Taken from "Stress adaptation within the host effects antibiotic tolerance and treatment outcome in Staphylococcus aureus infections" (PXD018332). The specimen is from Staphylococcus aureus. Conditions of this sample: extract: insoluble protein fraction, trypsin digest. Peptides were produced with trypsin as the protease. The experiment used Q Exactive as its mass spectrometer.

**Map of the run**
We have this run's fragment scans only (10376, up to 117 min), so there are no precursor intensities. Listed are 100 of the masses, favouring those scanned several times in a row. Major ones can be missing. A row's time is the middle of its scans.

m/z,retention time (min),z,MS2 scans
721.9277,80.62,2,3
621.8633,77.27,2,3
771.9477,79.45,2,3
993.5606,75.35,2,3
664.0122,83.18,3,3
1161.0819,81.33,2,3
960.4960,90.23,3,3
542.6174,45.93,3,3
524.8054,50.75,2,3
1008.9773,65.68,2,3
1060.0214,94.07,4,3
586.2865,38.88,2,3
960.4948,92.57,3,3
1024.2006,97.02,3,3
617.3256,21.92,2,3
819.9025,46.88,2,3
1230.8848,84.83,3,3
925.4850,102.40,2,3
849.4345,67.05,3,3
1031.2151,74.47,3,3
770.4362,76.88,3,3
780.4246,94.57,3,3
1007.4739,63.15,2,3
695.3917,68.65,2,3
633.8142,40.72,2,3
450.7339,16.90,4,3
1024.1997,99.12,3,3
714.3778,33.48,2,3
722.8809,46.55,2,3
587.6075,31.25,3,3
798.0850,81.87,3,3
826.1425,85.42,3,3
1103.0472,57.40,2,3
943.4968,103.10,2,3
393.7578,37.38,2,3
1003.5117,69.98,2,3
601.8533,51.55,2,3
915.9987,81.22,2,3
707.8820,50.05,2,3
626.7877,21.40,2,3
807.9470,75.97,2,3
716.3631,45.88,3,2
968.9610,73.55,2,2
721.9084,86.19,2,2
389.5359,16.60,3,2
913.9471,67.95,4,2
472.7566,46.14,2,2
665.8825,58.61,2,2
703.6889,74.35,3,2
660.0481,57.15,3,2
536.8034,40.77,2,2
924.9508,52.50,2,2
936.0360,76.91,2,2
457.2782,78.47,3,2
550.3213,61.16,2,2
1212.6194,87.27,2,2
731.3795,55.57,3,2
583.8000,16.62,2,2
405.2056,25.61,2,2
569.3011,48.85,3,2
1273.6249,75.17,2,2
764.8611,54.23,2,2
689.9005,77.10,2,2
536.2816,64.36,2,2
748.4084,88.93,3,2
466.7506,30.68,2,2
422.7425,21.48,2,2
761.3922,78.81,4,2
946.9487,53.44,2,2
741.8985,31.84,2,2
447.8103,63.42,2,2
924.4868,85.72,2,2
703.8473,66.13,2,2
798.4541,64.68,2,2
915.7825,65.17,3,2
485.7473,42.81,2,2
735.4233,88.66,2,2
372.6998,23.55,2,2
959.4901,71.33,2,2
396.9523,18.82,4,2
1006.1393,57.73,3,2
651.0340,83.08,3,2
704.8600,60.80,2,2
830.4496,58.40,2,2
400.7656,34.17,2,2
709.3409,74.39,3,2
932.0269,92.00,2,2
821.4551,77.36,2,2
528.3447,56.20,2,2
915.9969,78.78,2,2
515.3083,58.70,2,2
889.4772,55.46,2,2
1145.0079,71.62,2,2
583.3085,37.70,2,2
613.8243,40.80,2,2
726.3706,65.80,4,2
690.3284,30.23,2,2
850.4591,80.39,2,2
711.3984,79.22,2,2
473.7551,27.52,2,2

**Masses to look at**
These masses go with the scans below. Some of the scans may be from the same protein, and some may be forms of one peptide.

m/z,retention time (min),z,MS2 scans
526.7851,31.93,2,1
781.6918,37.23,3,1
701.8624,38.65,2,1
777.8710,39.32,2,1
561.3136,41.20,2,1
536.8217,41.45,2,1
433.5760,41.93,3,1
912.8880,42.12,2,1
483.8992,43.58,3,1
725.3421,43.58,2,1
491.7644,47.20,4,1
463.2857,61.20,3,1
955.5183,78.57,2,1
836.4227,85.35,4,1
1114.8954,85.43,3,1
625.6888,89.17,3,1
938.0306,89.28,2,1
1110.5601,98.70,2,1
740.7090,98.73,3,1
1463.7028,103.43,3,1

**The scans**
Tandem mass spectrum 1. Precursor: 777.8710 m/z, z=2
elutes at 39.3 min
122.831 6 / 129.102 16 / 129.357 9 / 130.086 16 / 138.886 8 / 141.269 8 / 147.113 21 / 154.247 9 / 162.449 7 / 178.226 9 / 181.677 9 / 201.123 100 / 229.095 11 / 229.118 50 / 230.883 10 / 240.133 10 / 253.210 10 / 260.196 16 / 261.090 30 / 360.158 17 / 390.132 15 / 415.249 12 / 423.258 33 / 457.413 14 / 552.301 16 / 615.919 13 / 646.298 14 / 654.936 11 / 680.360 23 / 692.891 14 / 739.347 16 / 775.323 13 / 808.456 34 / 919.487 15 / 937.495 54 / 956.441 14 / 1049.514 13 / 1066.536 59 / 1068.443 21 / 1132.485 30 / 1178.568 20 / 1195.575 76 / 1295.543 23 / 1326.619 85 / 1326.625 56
Peptide matches:
1. DIMEEEKQEYLK 99%
Source protein: Dephospho-CoA kinase (coaE, P63830)
Ions assigned:
  201.123 a2
  1195.575 y9
  1066.536 y8
  1326.625 y10
  937.495 y7
  229.118 b2
  808.456 y6
  423.258 y3
  261.090 internal ME
  1132.485 b9
  680.360 y5
  1295.543 b10
  147.113 y1
  360.158 b3
  129.102 y1-H2O
  130.086 y1-NH3
  260.196 y2
  552.301 y4
  390.132 internal MEE
  919.487 y7-H2O
  1049.514 y8-NH3

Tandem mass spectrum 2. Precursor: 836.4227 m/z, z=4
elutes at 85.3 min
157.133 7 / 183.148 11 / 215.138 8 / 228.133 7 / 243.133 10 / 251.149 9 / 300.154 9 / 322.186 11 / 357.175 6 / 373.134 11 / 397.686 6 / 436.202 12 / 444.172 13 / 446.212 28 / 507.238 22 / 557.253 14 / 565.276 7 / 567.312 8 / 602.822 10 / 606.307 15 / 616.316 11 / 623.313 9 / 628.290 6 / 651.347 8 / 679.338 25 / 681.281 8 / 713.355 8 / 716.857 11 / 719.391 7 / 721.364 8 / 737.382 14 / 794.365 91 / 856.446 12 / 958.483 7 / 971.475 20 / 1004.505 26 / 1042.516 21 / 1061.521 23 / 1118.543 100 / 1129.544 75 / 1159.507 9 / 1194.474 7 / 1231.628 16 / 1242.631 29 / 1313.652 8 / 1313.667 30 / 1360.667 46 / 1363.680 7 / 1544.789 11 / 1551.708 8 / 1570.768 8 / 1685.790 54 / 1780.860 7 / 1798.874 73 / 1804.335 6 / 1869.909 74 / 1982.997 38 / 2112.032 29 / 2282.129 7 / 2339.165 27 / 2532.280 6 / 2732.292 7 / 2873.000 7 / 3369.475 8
Peptide matches:
1. IHADEIDPLGGLELAIDEQAISADHLVASSDK 99%
Source protein: Imidazolonepropionase (hutI, A0A7U4CI22)
Ions assigned:
  1118.543 b11
  794.365 b7
  1129.544 y11
  1869.909 y18
  1798.874 y17
  1685.790 y16
  1360.667 b13
  1982.997 y19
  1313.667 y13
  2112.032 y20
  1242.631 y12
  446.212 b8^2
  2339.165 y23
  1004.505 b9
  679.338 b6
  1061.521 b10
  507.238 y5
  1042.516 y10
  971.475 y9
  1231.628 b12
  606.307 y6
  737.382 b14^2
  444.172 internal DEQA
  436.202 y4
  856.446 y8
  616.316 b12^2
  1544.789 b15
  322.186 b3
  373.134 internal DEQ
  243.133 internal EI
  300.154 internal GLE
  251.149 b2
  721.364 y14^2
  567.312 internal PLGGLE
  215.138 internal EI-CO
  651.347 a6
  1570.768 y15
  1780.860 y17-H2O
  565.276 y11^2
  228.133 internal LGG
  2282.129 y22
  719.391 y7
  397.686 b7^2
  2532.280 y25-NH3
  357.175 internal GGLE

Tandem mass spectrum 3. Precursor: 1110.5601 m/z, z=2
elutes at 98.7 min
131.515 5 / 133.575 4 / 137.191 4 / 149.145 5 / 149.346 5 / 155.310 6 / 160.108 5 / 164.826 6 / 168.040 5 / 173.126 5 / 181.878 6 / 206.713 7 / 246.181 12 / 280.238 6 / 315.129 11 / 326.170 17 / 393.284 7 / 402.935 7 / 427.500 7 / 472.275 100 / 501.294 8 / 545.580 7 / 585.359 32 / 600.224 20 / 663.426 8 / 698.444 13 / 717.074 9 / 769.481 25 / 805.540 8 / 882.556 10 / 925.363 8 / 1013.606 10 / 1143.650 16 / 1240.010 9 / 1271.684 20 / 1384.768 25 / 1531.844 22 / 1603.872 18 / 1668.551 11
Peptide matches:
1. EASSNEAFLEEMIALLPEVK 99%
Source protein: Imidazolonepropionase (hutI, A0A7U4CI22)
Ions assigned:
  472.275 y4
  585.359 y5
  769.481 y7
  1384.768 y12
  1531.844 y13
  1271.684 y11
  600.224 b6-H2O
  326.170 internal PEV
  698.444 y6
  246.181 y2
  315.129 internal NEA
  1013.606 y9
  882.556 y8

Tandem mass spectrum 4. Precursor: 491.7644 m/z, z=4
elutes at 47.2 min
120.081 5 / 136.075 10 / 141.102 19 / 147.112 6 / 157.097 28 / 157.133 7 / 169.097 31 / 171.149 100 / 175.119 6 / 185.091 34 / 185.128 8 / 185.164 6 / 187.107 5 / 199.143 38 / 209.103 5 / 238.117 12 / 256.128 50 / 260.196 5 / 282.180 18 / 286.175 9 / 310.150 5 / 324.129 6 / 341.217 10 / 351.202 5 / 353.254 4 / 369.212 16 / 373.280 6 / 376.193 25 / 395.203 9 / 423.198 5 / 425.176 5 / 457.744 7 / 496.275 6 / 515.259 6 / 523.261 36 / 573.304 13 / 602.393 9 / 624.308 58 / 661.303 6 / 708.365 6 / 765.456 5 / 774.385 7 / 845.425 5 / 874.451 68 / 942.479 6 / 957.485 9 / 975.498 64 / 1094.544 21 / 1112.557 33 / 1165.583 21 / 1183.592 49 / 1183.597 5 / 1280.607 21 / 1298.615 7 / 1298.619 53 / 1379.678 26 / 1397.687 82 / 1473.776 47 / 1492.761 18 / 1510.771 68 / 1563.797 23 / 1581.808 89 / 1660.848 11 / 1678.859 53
Peptide matches:
1. VVSPALVDAHTHLTFGGSR 99%
Source protein: Imidazolonepropionase (hutI, A0A7U4CI22)
Ions assigned:
  171.149 a2
  1581.808 y15
  1397.687 y13
  874.451 y8
  1510.771 y14
  975.498 y9
  624.308 y6
  1298.619 y12
  1678.859 y16
  256.128 internal SPA
  199.143 b2
  523.261 y5
  185.091 internal SP
  1112.557 y10
  169.097 internal PA
  157.097 internal SP-CO
  1379.678 y13-H2O
  376.193 y4
  1563.797 y15-H2O
  1094.544 y10-H2O
  1165.583 y11-H2O
  1280.607 y12-H2O
  141.102 internal PA-CO
  282.180 internal PAL
  1492.761 y14-H2O
  369.212 internal SPAL
  238.117 internal SPA-H2O
  1660.848 y16-H2O
  395.203 y11^3
  957.485 y9-H2O
  286.175 b3
  185.128 internal AL
  157.133 internal AL-CO
  175.119 y1
  324.129 internal DAH
  496.275 internal PALVD
  120.081 Imm-F
  187.107 internal VS
  1183.597 y11
  425.176 internal DAHT
  423.198 internal VDAH
  310.150 internal AHT
  209.103 internal AH

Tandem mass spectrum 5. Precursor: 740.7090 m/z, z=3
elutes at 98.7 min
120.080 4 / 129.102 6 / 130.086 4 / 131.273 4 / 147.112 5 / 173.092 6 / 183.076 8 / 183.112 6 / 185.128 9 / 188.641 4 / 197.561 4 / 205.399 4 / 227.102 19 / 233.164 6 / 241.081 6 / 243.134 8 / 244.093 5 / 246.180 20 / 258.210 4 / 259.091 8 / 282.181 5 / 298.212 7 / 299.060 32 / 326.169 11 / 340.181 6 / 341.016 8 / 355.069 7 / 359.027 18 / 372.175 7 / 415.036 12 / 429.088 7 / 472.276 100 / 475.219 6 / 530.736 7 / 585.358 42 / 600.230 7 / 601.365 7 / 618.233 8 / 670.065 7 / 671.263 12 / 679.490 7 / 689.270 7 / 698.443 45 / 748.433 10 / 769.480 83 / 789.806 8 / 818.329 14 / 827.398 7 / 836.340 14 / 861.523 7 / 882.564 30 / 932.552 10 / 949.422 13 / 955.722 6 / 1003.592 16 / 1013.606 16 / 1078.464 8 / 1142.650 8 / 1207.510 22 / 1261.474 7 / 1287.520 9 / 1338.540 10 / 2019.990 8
Same neutral mass as scan 3, at another charge and at about the same time. The peaks in common include scan 3's y2, y4, y5, y6, y7, y8 and y9.
Peptide matches:
1. EASSNEAFLEEMIALLPEVK 99%
Source protein: Imidazolonepropionase (hutI, A0A7U4CI22)
Ions assigned:
  472.276 y4
  769.480 y7
  698.443 y6
  585.358 y5
  882.564 y8
  1207.510 b11
  246.180 y2
  227.102 internal PE
  1013.606 y9
  818.329 b8-H2O
  836.340 b8
  949.422 b9
  671.263 b7-H2O
  326.169 internal PEV
  1338.540 b12
  185.128 internal IA
  1142.650 y10
  243.134 internal LE
  1078.464 b10
  259.091 internal EE
  618.233 b6
  183.076 b2-H2O
  689.270 b7
  600.230 b6-H2O
  298.212 internal IAL
  372.175 internal LEE
  129.102 y1-H2O
  173.092 a2
  241.081 internal EE-H2O
  244.093 internal NE
  147.112 y1
  130.086 y1-NH3
  120.080 Imm-F

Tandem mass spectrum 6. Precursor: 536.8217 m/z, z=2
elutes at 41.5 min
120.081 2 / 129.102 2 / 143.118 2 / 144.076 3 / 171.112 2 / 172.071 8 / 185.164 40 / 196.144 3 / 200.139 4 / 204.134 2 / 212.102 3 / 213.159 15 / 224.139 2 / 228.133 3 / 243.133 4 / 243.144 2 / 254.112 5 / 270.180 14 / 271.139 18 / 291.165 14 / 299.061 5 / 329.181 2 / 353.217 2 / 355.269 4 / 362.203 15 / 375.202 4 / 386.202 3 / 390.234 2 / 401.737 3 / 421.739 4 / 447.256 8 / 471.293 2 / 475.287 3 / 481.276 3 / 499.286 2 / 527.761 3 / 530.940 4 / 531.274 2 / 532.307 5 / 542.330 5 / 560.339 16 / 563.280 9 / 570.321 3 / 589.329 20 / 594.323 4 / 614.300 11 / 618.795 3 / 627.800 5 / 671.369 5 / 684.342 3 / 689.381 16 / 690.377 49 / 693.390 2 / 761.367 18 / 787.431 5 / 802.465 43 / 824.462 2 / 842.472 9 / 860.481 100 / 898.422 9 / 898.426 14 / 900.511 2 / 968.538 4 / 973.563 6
Peptide matches:
1. VIGLTGGIASGK 99%
Source protein: Dephospho-CoA kinase (coaE, P63830)
Ions assigned:
  860.481 y10
  690.377 y8
  185.164 a2
  589.329 y7
  213.159 b2
  362.203 y4
  270.180 b3
  291.165 y3
  842.472 y10-H2O
  973.563 y11
  532.307 y6
  421.739 y10-H2O^2
  228.133 internal GGI
  475.287 y5
  143.118 internal IG-CO
  204.134 y2
  129.102 y1-H2O
  329.181 internal GLTG
  171.112 internal IG
Further peaks fit a co-eluting peptide: NGVIELGVGSK (2+, m/z 536.80): b2 172.071, b3 271.139, y4 390.234, y5 447.256, y6 560.339, y7 689.381, y8 802.465

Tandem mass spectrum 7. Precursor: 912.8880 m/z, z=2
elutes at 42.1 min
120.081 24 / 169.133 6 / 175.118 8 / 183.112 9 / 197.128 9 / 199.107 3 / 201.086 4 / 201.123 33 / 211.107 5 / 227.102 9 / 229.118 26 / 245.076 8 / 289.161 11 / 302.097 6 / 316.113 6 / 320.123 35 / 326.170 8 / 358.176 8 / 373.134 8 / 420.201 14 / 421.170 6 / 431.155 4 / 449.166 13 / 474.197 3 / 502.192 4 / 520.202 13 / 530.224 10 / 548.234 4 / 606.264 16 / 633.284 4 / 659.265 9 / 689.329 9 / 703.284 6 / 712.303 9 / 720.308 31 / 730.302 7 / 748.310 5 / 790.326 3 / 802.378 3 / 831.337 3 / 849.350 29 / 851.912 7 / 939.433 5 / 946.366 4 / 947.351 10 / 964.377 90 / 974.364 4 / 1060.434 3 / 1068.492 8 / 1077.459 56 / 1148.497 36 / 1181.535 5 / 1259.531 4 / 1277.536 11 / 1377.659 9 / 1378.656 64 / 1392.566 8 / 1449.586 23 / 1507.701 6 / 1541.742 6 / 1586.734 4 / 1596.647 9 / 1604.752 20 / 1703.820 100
Peptide matches:
1. EVFGDEAIDENGEMNR 99%
Source protein: Dephospho-CoA kinase (coaE, P63830)
Ions assigned:
  964.377 y8
  1077.459 y9
  1148.497 y10
  320.123 internal FGD
  201.123 a2
  720.308 y6
  849.350 y7
  229.118 b2
  120.081 Imm-F
  1449.586 y13
  606.264 y5
  420.201 y3
  449.166 internal FGDE
  1277.536 y11
  289.161 y2
  947.351 y8-NH3
  530.224 b5-H2O
  659.265 b6-H2O
  1596.647 y14
  373.134 internal GDEA
  1392.566 y12
  358.176 b3-H2O
  175.118 y1
  245.076 internal DE
  730.302 b7-H2O
  316.113 internal DEA
  703.284 y6-NH3
  302.097 internal GDE
  748.310 b7
  211.107 b2-H2O
  548.234 b5
  946.366 y8-H2O
  201.086 internal EA
  831.337 y7-H2O
  1060.434 y9-NH3

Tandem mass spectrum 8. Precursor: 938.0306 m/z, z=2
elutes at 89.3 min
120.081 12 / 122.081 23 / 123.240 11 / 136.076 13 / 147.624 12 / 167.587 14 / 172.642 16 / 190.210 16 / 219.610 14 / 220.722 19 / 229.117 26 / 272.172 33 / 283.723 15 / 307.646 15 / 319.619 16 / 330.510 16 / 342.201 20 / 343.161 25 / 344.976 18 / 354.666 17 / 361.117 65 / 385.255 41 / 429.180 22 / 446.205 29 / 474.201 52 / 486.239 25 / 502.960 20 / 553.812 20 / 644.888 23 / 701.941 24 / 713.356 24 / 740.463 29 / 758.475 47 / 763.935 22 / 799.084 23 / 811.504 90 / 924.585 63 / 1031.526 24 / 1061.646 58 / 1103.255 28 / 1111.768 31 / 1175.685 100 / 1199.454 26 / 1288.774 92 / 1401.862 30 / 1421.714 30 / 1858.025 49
Peptide matches:
1. MNDLIINHIAELILPR 99%
Source protein: Imidazolonepropionase (hutI, A0A7U4CI22)
Ions assigned:
  1175.685 y10
  1288.774 y11
  811.504 y7
  361.117 b3
  924.585 y8
  1061.646 y9
  474.201 b4
  385.255 y3
  272.172 y2
  1401.862 y12
  740.463 y6
  446.205 a4
  229.117 internal DL
  343.161 internal NDL
  644.888 y11^2
  342.201 internal DLI

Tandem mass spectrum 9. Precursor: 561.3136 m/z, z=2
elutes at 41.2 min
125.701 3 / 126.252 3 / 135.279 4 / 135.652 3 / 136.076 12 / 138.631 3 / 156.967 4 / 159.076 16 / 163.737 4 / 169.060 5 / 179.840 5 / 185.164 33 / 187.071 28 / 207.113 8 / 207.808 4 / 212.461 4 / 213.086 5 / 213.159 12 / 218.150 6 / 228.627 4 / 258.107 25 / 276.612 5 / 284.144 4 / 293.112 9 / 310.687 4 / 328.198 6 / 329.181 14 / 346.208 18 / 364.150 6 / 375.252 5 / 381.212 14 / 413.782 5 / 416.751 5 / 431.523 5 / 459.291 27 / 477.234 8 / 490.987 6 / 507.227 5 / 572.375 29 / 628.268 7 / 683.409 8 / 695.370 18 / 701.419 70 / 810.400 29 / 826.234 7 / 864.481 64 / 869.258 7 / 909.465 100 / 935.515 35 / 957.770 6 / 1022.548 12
Peptide matches:
1. VIVDNTVSFK 99%
Source protein: Imidazolonepropionase (hutI, A0A7U4CI22)
Ions assigned:
  909.465 y8
  185.164 a2
  810.400 y7
  695.370 y6
  381.212 y3
  1022.548 y9
  213.159 b2
Further peaks fit a co-eluting peptide: DAAYEIIQAK (2+, m/z 561.30): b2 187.071, y2 218.150, b3 258.107, y3 346.208, y4 459.291, y5 572.375, y6 701.419, y7 864.481, y8 935.515

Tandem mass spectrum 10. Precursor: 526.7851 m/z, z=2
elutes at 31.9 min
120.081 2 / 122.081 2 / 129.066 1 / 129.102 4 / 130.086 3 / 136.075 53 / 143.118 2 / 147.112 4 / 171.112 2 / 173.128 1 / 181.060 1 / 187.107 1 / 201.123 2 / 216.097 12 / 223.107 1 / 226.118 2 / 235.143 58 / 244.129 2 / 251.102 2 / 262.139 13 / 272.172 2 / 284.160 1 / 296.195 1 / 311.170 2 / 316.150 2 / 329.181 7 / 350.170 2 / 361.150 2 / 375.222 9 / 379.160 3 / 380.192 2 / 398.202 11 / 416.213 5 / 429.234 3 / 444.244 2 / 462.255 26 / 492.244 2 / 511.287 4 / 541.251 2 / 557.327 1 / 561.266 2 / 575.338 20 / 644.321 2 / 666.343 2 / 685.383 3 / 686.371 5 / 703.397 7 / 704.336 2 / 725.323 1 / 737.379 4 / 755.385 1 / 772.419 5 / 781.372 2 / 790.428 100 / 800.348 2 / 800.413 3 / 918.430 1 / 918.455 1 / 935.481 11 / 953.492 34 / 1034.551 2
Peptide matches:
1. VYSQISIDK 99%
Source protein: Dephospho-CoA kinase (coaE, P63830)
Ions assigned:
  790.428 y7
  235.143 a2
  136.075 Imm-Y
  953.492 y8
  462.255 y4
  575.338 y5
  262.139 y2
  216.097 internal SQ
  935.481 y8-H2O
  375.222 y3
  329.181 internal SQI
  703.397 y6
  686.371 y6-NH3
  416.213 internal SQIS
  772.419 y7-H2O
  147.112 y1
  129.102 y1-H2O
  429.234 internal ISID
  130.086 y1-NH3
  685.383 y6-H2O
  379.160 internal YSQ
  201.123 internal IS
  251.102 internal YS
  311.170 internal SQI-H2O
  350.170 b3
  492.244 internal YSQI
  361.150 internal YSQ-H2O
  244.129 y2-H2O
  316.150 internal SID
  444.244 y4-H2O
  223.107 internal YS-CO
  173.128 internal IS-CO
  557.327 y5-H2O

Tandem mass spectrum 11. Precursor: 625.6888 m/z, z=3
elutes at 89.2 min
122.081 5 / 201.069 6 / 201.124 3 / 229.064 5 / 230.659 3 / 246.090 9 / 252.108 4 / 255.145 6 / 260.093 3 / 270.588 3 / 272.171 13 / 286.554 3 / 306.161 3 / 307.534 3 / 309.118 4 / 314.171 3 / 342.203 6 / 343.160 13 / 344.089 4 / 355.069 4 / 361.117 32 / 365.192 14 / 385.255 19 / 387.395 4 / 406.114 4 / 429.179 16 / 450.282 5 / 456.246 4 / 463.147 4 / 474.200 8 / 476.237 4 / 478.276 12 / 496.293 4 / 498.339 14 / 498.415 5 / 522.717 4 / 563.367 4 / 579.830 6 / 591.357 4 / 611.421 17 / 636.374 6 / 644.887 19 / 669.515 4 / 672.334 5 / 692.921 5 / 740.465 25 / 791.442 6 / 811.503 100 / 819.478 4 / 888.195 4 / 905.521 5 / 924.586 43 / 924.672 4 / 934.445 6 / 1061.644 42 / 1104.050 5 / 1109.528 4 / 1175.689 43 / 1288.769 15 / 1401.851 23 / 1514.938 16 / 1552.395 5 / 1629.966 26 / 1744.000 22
Same neutral mass as scan 8, in a different charge state and at about the same time. The peaks in common include scan 8's y6, y7, y8, y9, y10, y11, y11^2 and y12.
Peptide matches:
1. MNDLIINHIAELILPR 99%
Source protein: Imidazolonepropionase (hutI, A0A7U4CI22)
Ions assigned:
  811.503 y7
  1175.689 y10
  924.586 y8
  1061.644 y9
  361.117 b3
  1629.966 y14
  740.465 y6
  1401.851 y12
  1744.000 y15
  385.255 y3
  644.887 y11^2
  611.421 y5
  1514.938 y13
  1288.769 y11
  365.192 internal INH
  498.339 y4
  343.160 internal NDL
  272.171 y2
  478.276 internal IINH
  246.090 b2
  474.200 b4
  579.830 y10-NH3^2
  636.374 y11-NH3^2
  934.445 b8-NH3
  342.203 internal DLI
  255.145 y2-NH3
  229.064 b2-NH3
  692.921 y12-NH3^2
  476.237 b8^2
  456.246 internal NDLI
  252.108 internal NH
  344.089 b3-NH3
  314.171 internal IAE

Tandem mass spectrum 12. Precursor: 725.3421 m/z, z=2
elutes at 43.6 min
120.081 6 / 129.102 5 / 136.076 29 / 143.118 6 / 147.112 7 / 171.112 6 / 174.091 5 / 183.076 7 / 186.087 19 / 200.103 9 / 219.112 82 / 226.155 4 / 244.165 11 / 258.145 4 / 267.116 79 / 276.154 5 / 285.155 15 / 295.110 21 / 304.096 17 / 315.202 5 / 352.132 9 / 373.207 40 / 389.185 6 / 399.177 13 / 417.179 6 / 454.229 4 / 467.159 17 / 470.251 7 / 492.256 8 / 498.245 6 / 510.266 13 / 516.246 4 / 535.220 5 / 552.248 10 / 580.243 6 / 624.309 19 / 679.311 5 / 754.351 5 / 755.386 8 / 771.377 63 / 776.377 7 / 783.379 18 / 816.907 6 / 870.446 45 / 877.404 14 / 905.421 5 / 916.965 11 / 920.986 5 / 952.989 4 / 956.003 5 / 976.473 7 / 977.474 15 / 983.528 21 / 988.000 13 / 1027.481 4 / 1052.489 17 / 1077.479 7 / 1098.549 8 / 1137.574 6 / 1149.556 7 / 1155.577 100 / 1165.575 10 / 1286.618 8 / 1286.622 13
Peptide matches:
1. YMGDLVFNHPEK 99%
Source protein: Dephospho-CoA kinase (coaE, P63830)
Ions assigned:
  1155.577 y10
  267.116 a2
  771.377 y6
  870.446 y7
  373.207 y3
  136.076 Imm-Y
  295.110 b2
  983.528 y8
  624.309 y5
  304.096 internal MGD
  467.159 b4
  510.266 y4
  399.177 internal FNH
  1286.622 y11
  552.248 a5
  352.132 b3
  1098.549 y9
  492.256 y4-H2O
  1077.479 b9
  147.112 y1
  580.243 b5
  120.081 Imm-F
  417.179 internal MGDL
  1137.574 y10-H2O
  498.245 internal VFNH
  129.102 y1-H2O
  754.351 y6-NH3
  276.154 y2
  679.311 b6
  258.145 y2-H2O

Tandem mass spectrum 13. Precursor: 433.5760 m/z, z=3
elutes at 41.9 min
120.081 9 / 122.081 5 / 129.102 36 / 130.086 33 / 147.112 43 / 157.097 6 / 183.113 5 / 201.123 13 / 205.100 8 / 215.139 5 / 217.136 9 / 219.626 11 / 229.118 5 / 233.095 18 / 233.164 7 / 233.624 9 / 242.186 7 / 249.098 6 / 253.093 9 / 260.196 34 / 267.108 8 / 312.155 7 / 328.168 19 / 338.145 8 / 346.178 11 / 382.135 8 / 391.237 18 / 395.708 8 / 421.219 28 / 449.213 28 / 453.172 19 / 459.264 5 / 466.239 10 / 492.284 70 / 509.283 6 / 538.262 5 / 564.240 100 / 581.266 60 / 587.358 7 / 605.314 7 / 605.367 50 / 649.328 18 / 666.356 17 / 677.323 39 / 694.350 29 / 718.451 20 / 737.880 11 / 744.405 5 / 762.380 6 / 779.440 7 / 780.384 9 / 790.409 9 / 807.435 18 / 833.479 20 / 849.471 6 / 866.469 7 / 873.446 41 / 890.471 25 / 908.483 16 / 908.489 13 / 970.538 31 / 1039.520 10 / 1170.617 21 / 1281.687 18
Peptide matches:
1. KAEHDLLTMIK 99%
Source protein: Imidazolonepropionase (hutI, A0A7U4CI22)
Ions assigned:
  564.240 b5-NH3
  492.284 y4
  581.266 b5
  605.367 y5
  147.112 y1
  677.323 b6-NH3
  129.102 y1-H2O
  260.196 y2
  130.086 y1-NH3
  970.538 y8
  694.350 b6
  449.213 b4-NH3
  890.471 b8-H2O
  1170.617 y10
  833.479 y7
  718.451 y6
  453.172 internal AEHD
  328.168 internal LTM-H2O
  391.237 y3
  807.435 b7
  233.095 internal TM
  666.356 a6
  908.483 b8
  201.123 internal DL-CO
  346.178 internal LTM
  1039.520 b9
  466.239 b4
  233.624 b4^2
  790.409 b7-NH3
  253.093 internal HD
  382.135 internal EHD
  267.108 internal EH
  205.100 internal TM-CO
  338.145 internal AEH
  395.708 b7-NH3^2
  242.186 y2-H2O
  779.440 a7
  312.155 b3-NH3
  587.358 y5-H2O
  249.098 internal EH-H2O
  459.264 internal LLTM
  229.118 internal DL
  215.139 internal LT
  183.113 b2-NH3

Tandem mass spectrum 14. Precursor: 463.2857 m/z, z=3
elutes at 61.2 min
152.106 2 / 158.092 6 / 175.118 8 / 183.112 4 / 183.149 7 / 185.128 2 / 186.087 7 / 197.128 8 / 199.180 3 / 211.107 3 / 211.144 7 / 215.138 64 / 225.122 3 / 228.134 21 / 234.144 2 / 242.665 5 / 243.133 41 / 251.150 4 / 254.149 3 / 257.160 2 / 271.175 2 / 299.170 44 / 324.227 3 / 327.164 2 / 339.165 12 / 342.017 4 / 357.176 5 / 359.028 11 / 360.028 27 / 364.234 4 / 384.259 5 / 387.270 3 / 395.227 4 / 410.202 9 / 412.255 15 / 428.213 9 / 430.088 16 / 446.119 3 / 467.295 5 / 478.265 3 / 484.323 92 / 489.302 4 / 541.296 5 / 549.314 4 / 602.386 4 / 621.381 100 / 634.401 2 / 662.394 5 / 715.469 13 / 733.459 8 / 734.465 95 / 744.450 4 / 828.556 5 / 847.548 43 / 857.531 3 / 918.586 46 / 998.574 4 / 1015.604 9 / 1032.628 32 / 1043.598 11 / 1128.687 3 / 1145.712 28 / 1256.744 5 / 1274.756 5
Peptide matches:
1. LELNAIIHPIVR 99%
Source protein: Dephospho-CoA kinase (coaE, P63830)
Ions assigned:
  621.381 y5
  734.465 y6
  484.323 y4
  215.138 a2
  918.586 y8
  299.170 internal LNA
  847.548 y7
  243.133 b2
  1032.628 y9
  1145.712 y10
  228.134 internal LN
  412.255 internal LNAI
  339.165 internal ELN-H2O
  428.213 internal ELNA
  1015.604 y9-NH3
  175.118 y1
  211.144 internal PI
  183.149 internal PI-CO
  186.087 internal NA
  158.092 y1-NH3
  357.176 internal ELN
  1274.756 y11
  541.296 b5
  1256.744 y11-H2O
  242.665 y4^2
  467.295 y4-NH3
  251.150 internal IH
  364.234 internal IIH
  387.270 y3
  1128.687 y10-NH3
  225.122 b2-H2O
  185.128 internal AI
  257.160 y2-NH3

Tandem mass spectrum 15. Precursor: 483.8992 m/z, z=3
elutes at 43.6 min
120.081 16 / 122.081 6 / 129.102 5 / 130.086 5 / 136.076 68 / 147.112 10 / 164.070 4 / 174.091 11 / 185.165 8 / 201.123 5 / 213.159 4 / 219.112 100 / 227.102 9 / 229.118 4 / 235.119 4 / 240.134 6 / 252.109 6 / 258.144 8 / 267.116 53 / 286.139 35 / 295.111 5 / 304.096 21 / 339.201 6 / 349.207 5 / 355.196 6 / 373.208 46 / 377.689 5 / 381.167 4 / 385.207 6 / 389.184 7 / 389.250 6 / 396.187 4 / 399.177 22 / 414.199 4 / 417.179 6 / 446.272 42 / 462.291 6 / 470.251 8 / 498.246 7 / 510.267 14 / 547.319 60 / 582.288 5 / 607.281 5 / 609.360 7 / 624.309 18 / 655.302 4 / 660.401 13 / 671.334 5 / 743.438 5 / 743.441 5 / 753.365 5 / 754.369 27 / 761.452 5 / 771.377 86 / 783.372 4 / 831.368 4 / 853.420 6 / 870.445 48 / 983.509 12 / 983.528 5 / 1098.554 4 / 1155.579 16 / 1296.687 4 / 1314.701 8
The same neutral mass as scan 12, at another charge and at about the same time. Shared peaks include scan 12's y3, y4, y5, y6, y7, y8, y9 and y10.
Peptide matches:
1. YMGDLVFNHPEK 99%
Source protein: Dephospho-CoA kinase (coaE, P63830)
Ions assigned:
  771.377 y6
  136.076 Imm-Y
  267.116 a2
  870.445 y7
  373.208 y3
  286.139 internal GDL
  399.177 internal FNH
  304.096 internal MGD
  624.309 y5
  1155.579 y10
  120.081 Imm-F
  510.267 y4
  147.112 y1
  227.102 internal PE
  185.165 internal LV-CO
  258.144 y2-H2O
  498.246 internal VFNH
  385.207 internal GDLV
  252.109 internal NH
  355.196 y3-H2O
  417.179 internal MGDL
  853.420 y7-NH3
  295.111 b2
  983.528 y8
  201.123 internal DL-CO
  129.102 y1-H2O
  607.281 y5-NH3
  753.365 y6-H2O
  130.086 y1-NH3
  235.119 internal HP
  229.118 internal DL
  213.159 internal LV
  1098.554 y9

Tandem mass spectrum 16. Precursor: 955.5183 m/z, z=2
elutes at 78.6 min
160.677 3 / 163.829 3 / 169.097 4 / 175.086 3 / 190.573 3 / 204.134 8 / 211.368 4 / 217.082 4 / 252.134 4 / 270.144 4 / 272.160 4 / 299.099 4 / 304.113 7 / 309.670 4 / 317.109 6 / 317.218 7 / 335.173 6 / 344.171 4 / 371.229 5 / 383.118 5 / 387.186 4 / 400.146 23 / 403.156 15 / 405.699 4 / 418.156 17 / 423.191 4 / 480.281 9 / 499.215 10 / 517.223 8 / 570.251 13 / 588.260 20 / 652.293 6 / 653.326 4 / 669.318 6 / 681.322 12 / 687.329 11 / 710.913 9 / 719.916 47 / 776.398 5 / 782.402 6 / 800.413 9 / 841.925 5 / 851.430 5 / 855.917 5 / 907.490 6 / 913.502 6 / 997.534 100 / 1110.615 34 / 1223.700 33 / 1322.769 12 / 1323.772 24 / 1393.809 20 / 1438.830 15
Peptide matches:
1. NSDTVAVLLPATTFYLGK 99%
Source protein: Imidazolonepropionase (hutI, A0A7U4CI22)
Ions assigned:
  997.534 y9
  1110.615 y10
  1223.700 y11
  400.146 b4-H2O
  1393.809 y13
  588.260 b6
  418.156 b4
  570.251 b6-H2O
  1322.769 y12
  681.322 internal PATTFY
  687.329 b7
  499.215 b5-H2O
  480.281 y4
  800.413 b8
  517.223 b5
  204.134 y2
  317.218 y3
  304.113 internal SDT
  669.318 b7-H2O
  317.109 b3
  913.502 b9
  782.402 b8-H2O
  371.229 internal TVAV
  270.144 internal PAT
  387.186 internal DTVA
  217.082 internal DT
  252.134 internal PAT-H2O
  169.097 internal PA
  272.160 internal TVA
  299.099 b3-H2O

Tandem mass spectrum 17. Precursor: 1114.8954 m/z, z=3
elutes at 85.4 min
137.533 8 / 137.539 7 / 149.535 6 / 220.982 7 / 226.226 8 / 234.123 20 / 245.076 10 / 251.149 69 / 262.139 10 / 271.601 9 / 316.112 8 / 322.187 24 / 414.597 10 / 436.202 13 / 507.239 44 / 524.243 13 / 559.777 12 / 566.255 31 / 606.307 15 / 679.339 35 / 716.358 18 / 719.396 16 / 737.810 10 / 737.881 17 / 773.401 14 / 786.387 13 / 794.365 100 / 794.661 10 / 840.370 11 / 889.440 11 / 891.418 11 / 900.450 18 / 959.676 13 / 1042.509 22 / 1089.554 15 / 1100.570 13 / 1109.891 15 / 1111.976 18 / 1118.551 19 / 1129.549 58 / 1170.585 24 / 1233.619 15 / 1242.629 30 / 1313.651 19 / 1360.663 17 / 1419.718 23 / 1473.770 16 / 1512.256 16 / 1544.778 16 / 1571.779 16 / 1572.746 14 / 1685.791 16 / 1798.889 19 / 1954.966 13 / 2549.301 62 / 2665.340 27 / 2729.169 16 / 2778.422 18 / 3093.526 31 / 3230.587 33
The same neutral mass as scan 2, at another charge and at about the same time. The peaks in common include scan 2's y5, y6, y7, y10, y11, y12, y16 and y17.
Peptide matches:
1. IHADEIDPLGGLELAIDEQAISADHLVASSDK 99%
Source protein: Imidazolonepropionase (hutI, A0A7U4CI22)
Ions assigned:
  794.365 b7
  251.149 b2
  2549.301 y25
  1129.549 y11
  507.239 y5
  679.339 b6
  566.255 b5
  1242.629 y12
  322.187 b3
  1042.509 y10
  1118.551 b11
  1798.889 y17
  1360.663 b13
  1544.778 b15
  1685.791 y16
  719.396 y7
  606.307 y6
  436.202 y4
  559.777 b11^2
  891.418 b8
  245.076 internal DE
  262.139 y2
  316.112 internal ADE

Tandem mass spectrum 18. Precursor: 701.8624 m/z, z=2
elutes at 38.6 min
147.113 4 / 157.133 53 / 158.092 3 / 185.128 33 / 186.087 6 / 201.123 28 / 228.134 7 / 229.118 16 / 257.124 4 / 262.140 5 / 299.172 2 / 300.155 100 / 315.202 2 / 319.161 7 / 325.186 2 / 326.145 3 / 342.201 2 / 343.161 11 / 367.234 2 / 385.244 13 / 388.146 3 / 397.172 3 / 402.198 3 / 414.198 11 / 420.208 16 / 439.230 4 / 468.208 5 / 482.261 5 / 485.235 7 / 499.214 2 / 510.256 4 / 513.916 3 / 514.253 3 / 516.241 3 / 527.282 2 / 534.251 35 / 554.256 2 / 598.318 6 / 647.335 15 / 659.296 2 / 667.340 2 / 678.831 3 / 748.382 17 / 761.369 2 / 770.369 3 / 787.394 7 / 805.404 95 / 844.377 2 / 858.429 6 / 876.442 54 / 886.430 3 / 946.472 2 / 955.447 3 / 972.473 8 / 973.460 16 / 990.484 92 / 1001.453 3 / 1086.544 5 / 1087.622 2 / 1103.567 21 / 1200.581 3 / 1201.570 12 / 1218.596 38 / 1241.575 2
Peptide matches:
1. AIDINAGTINTGDK 99%
Source protein: Imidazolonepropionase (hutI, A0A7U4CI22)
Ions assigned:
  300.155 b3
  805.404 y8
  990.484 y10
  876.442 y9
  157.133 a2
  1218.596 y12
  534.251 y5
  185.128 b2
  201.123 internal ID-CO
  1103.567 y11
  748.382 y7
  973.460 y10-NH3
  229.118 internal ID
  420.208 y4
  647.335 y6
  1201.570 y12-NH3
  343.161 internal DIN
  414.198 internal DINA
  972.473 y10-H2O
  319.161 y3
  787.394 y8-H2O
  228.134 internal IN
  186.087 internal NA
  858.429 y9-H2O
  598.318 b6
  1086.544 y11-NH3
  262.140 y2
  510.256 b5-NH3
  147.113 y1
  516.241 y5-H2O
  158.092 internal NA-CO
  1200.581 y12-H2O
  402.198 y4-H2O
  388.146 internal NTGD
  299.172 internal INA
  527.282 b5
  342.201 internal IDI

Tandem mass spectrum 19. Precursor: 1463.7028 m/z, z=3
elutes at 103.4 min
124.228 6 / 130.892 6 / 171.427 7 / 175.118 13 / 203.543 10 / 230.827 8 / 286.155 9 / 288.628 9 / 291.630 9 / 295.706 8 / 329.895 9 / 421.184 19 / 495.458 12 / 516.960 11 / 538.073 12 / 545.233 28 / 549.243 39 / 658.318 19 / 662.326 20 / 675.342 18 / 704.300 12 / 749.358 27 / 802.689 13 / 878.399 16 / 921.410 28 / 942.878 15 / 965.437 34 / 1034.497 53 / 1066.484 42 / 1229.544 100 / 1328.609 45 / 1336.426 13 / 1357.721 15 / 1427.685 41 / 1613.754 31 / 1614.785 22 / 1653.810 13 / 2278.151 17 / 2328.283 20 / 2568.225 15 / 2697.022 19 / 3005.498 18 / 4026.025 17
Peptide matches:
1. QGYNVIMDIPLLFENELENTVDEVWVVYTSESIQMDR 90%
Source protein: Dephospho-CoA kinase (coaE, P63830)
Ions assigned:
  1229.544 y10
  1034.497 b9
  1328.609 y11
  1066.484 y9
  1427.685 y12
  549.243 y4
  965.437 y8
  1613.754 y13
  545.233 b5-NH3
  921.410 b8
  749.358 y6
  662.326 y5
  421.184 y3
  658.318 b6-NH3
  675.342 b6
  878.399 y7
  1357.721 b12
  175.118 y1
  286.155 internal VW

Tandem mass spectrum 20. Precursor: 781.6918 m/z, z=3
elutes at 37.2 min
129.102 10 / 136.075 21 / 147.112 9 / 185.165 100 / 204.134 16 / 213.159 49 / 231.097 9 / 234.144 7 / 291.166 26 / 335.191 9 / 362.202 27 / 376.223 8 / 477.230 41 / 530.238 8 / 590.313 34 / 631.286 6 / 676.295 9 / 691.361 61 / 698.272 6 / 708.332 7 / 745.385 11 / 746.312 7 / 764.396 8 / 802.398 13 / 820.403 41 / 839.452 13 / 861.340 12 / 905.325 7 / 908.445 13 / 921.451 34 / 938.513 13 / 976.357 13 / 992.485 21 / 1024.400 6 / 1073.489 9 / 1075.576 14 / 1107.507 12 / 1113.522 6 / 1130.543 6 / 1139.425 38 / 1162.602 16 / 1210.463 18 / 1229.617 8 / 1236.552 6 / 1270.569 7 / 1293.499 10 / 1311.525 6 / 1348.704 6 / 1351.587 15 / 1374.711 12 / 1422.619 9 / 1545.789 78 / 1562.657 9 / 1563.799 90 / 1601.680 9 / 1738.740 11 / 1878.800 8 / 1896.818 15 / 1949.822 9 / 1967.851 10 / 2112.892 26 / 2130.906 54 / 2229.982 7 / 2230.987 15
Peptide matches:
1. IVYAGTHTDDYDATETIDASGK 99%
Source protein: Imidazolonepropionase (hutI, A0A7U4CI22)
Ions assigned:
  185.165 a2
  691.361 y7
  2130.906 y20
  213.159 b2
  477.230 y5
  820.403 y8
  590.313 y6
  921.451 y9
  362.202 y4
  2112.892 y20-H2O
  291.166 y3
  992.485 y10
  136.075 Imm-Y
  204.134 y2
  1896.818 y18
  2230.987 y21 isotope
  1351.587 b12
  802.398 y8-H2O
  1107.507 y11
  1738.740 y16
  129.102 y1-H2O
  1967.851 y19
  1601.680 y15
  147.112 y1
  1422.619 b13
  1949.822 y19-H2O
  231.097 internal TE
  676.295 b12^2
  1073.489 b10
  376.223 b3
  1878.800 y18-H2O
  2229.982 y21
  1270.569 y12
  1236.552 b11

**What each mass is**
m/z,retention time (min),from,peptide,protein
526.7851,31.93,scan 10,VYSQISIDK,coaE
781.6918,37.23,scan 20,IVYAGTHTDDYDATETIDASGK,hutI
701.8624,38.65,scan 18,AIDINAGTINTGDK,hutI
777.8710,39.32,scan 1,DIMEEEKQEYLK,coaE
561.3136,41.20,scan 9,VIVDNTVSFK,hutI
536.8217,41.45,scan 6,VIGLTGGIASGK,coaE
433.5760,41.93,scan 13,KAEHDLLTMIK,hutI
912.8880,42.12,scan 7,EVFGDEAIDENGEMNR,coaE
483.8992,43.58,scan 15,YMGDLVFNHPEK,coaE
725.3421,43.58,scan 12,YMGDLVFNHPEK,coaE
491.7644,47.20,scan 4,VVSPALVDAHTHLTFGGSR,hutI
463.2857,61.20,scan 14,LELNAIIHPIVR,coaE
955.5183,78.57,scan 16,NSDTVAVLLPATTFYLGK,hutI
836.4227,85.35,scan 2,IHADEIDPLGGLELAIDEQAISADHLVASSDK,hutI
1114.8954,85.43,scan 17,IHADEIDPLGGLELAIDEQAISADHLVASSDK,hutI
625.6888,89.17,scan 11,MNDLIINHIAELILPR,hutI
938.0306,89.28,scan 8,MNDLIINHIAELILPR,hutI
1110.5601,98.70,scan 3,EASSNEAFLEEMIALLPEVK,hutI
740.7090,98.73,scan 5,EASSNEAFLEEMIALLPEVK,hutI
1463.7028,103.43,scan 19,QGYNVIMDIPLLFENELENTVDEVWVVYTSESIQMDR,coaE

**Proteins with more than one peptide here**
- Scans 1, 6, 7, 10, 12, 14, 15 and 19: 7 peptides of Dephospho-CoA kinase (coaE, P63830). These scans cover residues 4-15, 52-67, 69-80, 82-142 and 158-166 of its 207 residues.
- Scans 2, 3, 4, 5, 8, 9, 11, 13, 16, 17, 18 and 20: 9 peptides of Imidazolonepropionase (hutI, A0A7U4CI22). These scans cover residues 1-16, 45-85, 126-136, 186-205, 241-272, 279-296, 357-370 and 402-411 of its 412 residues.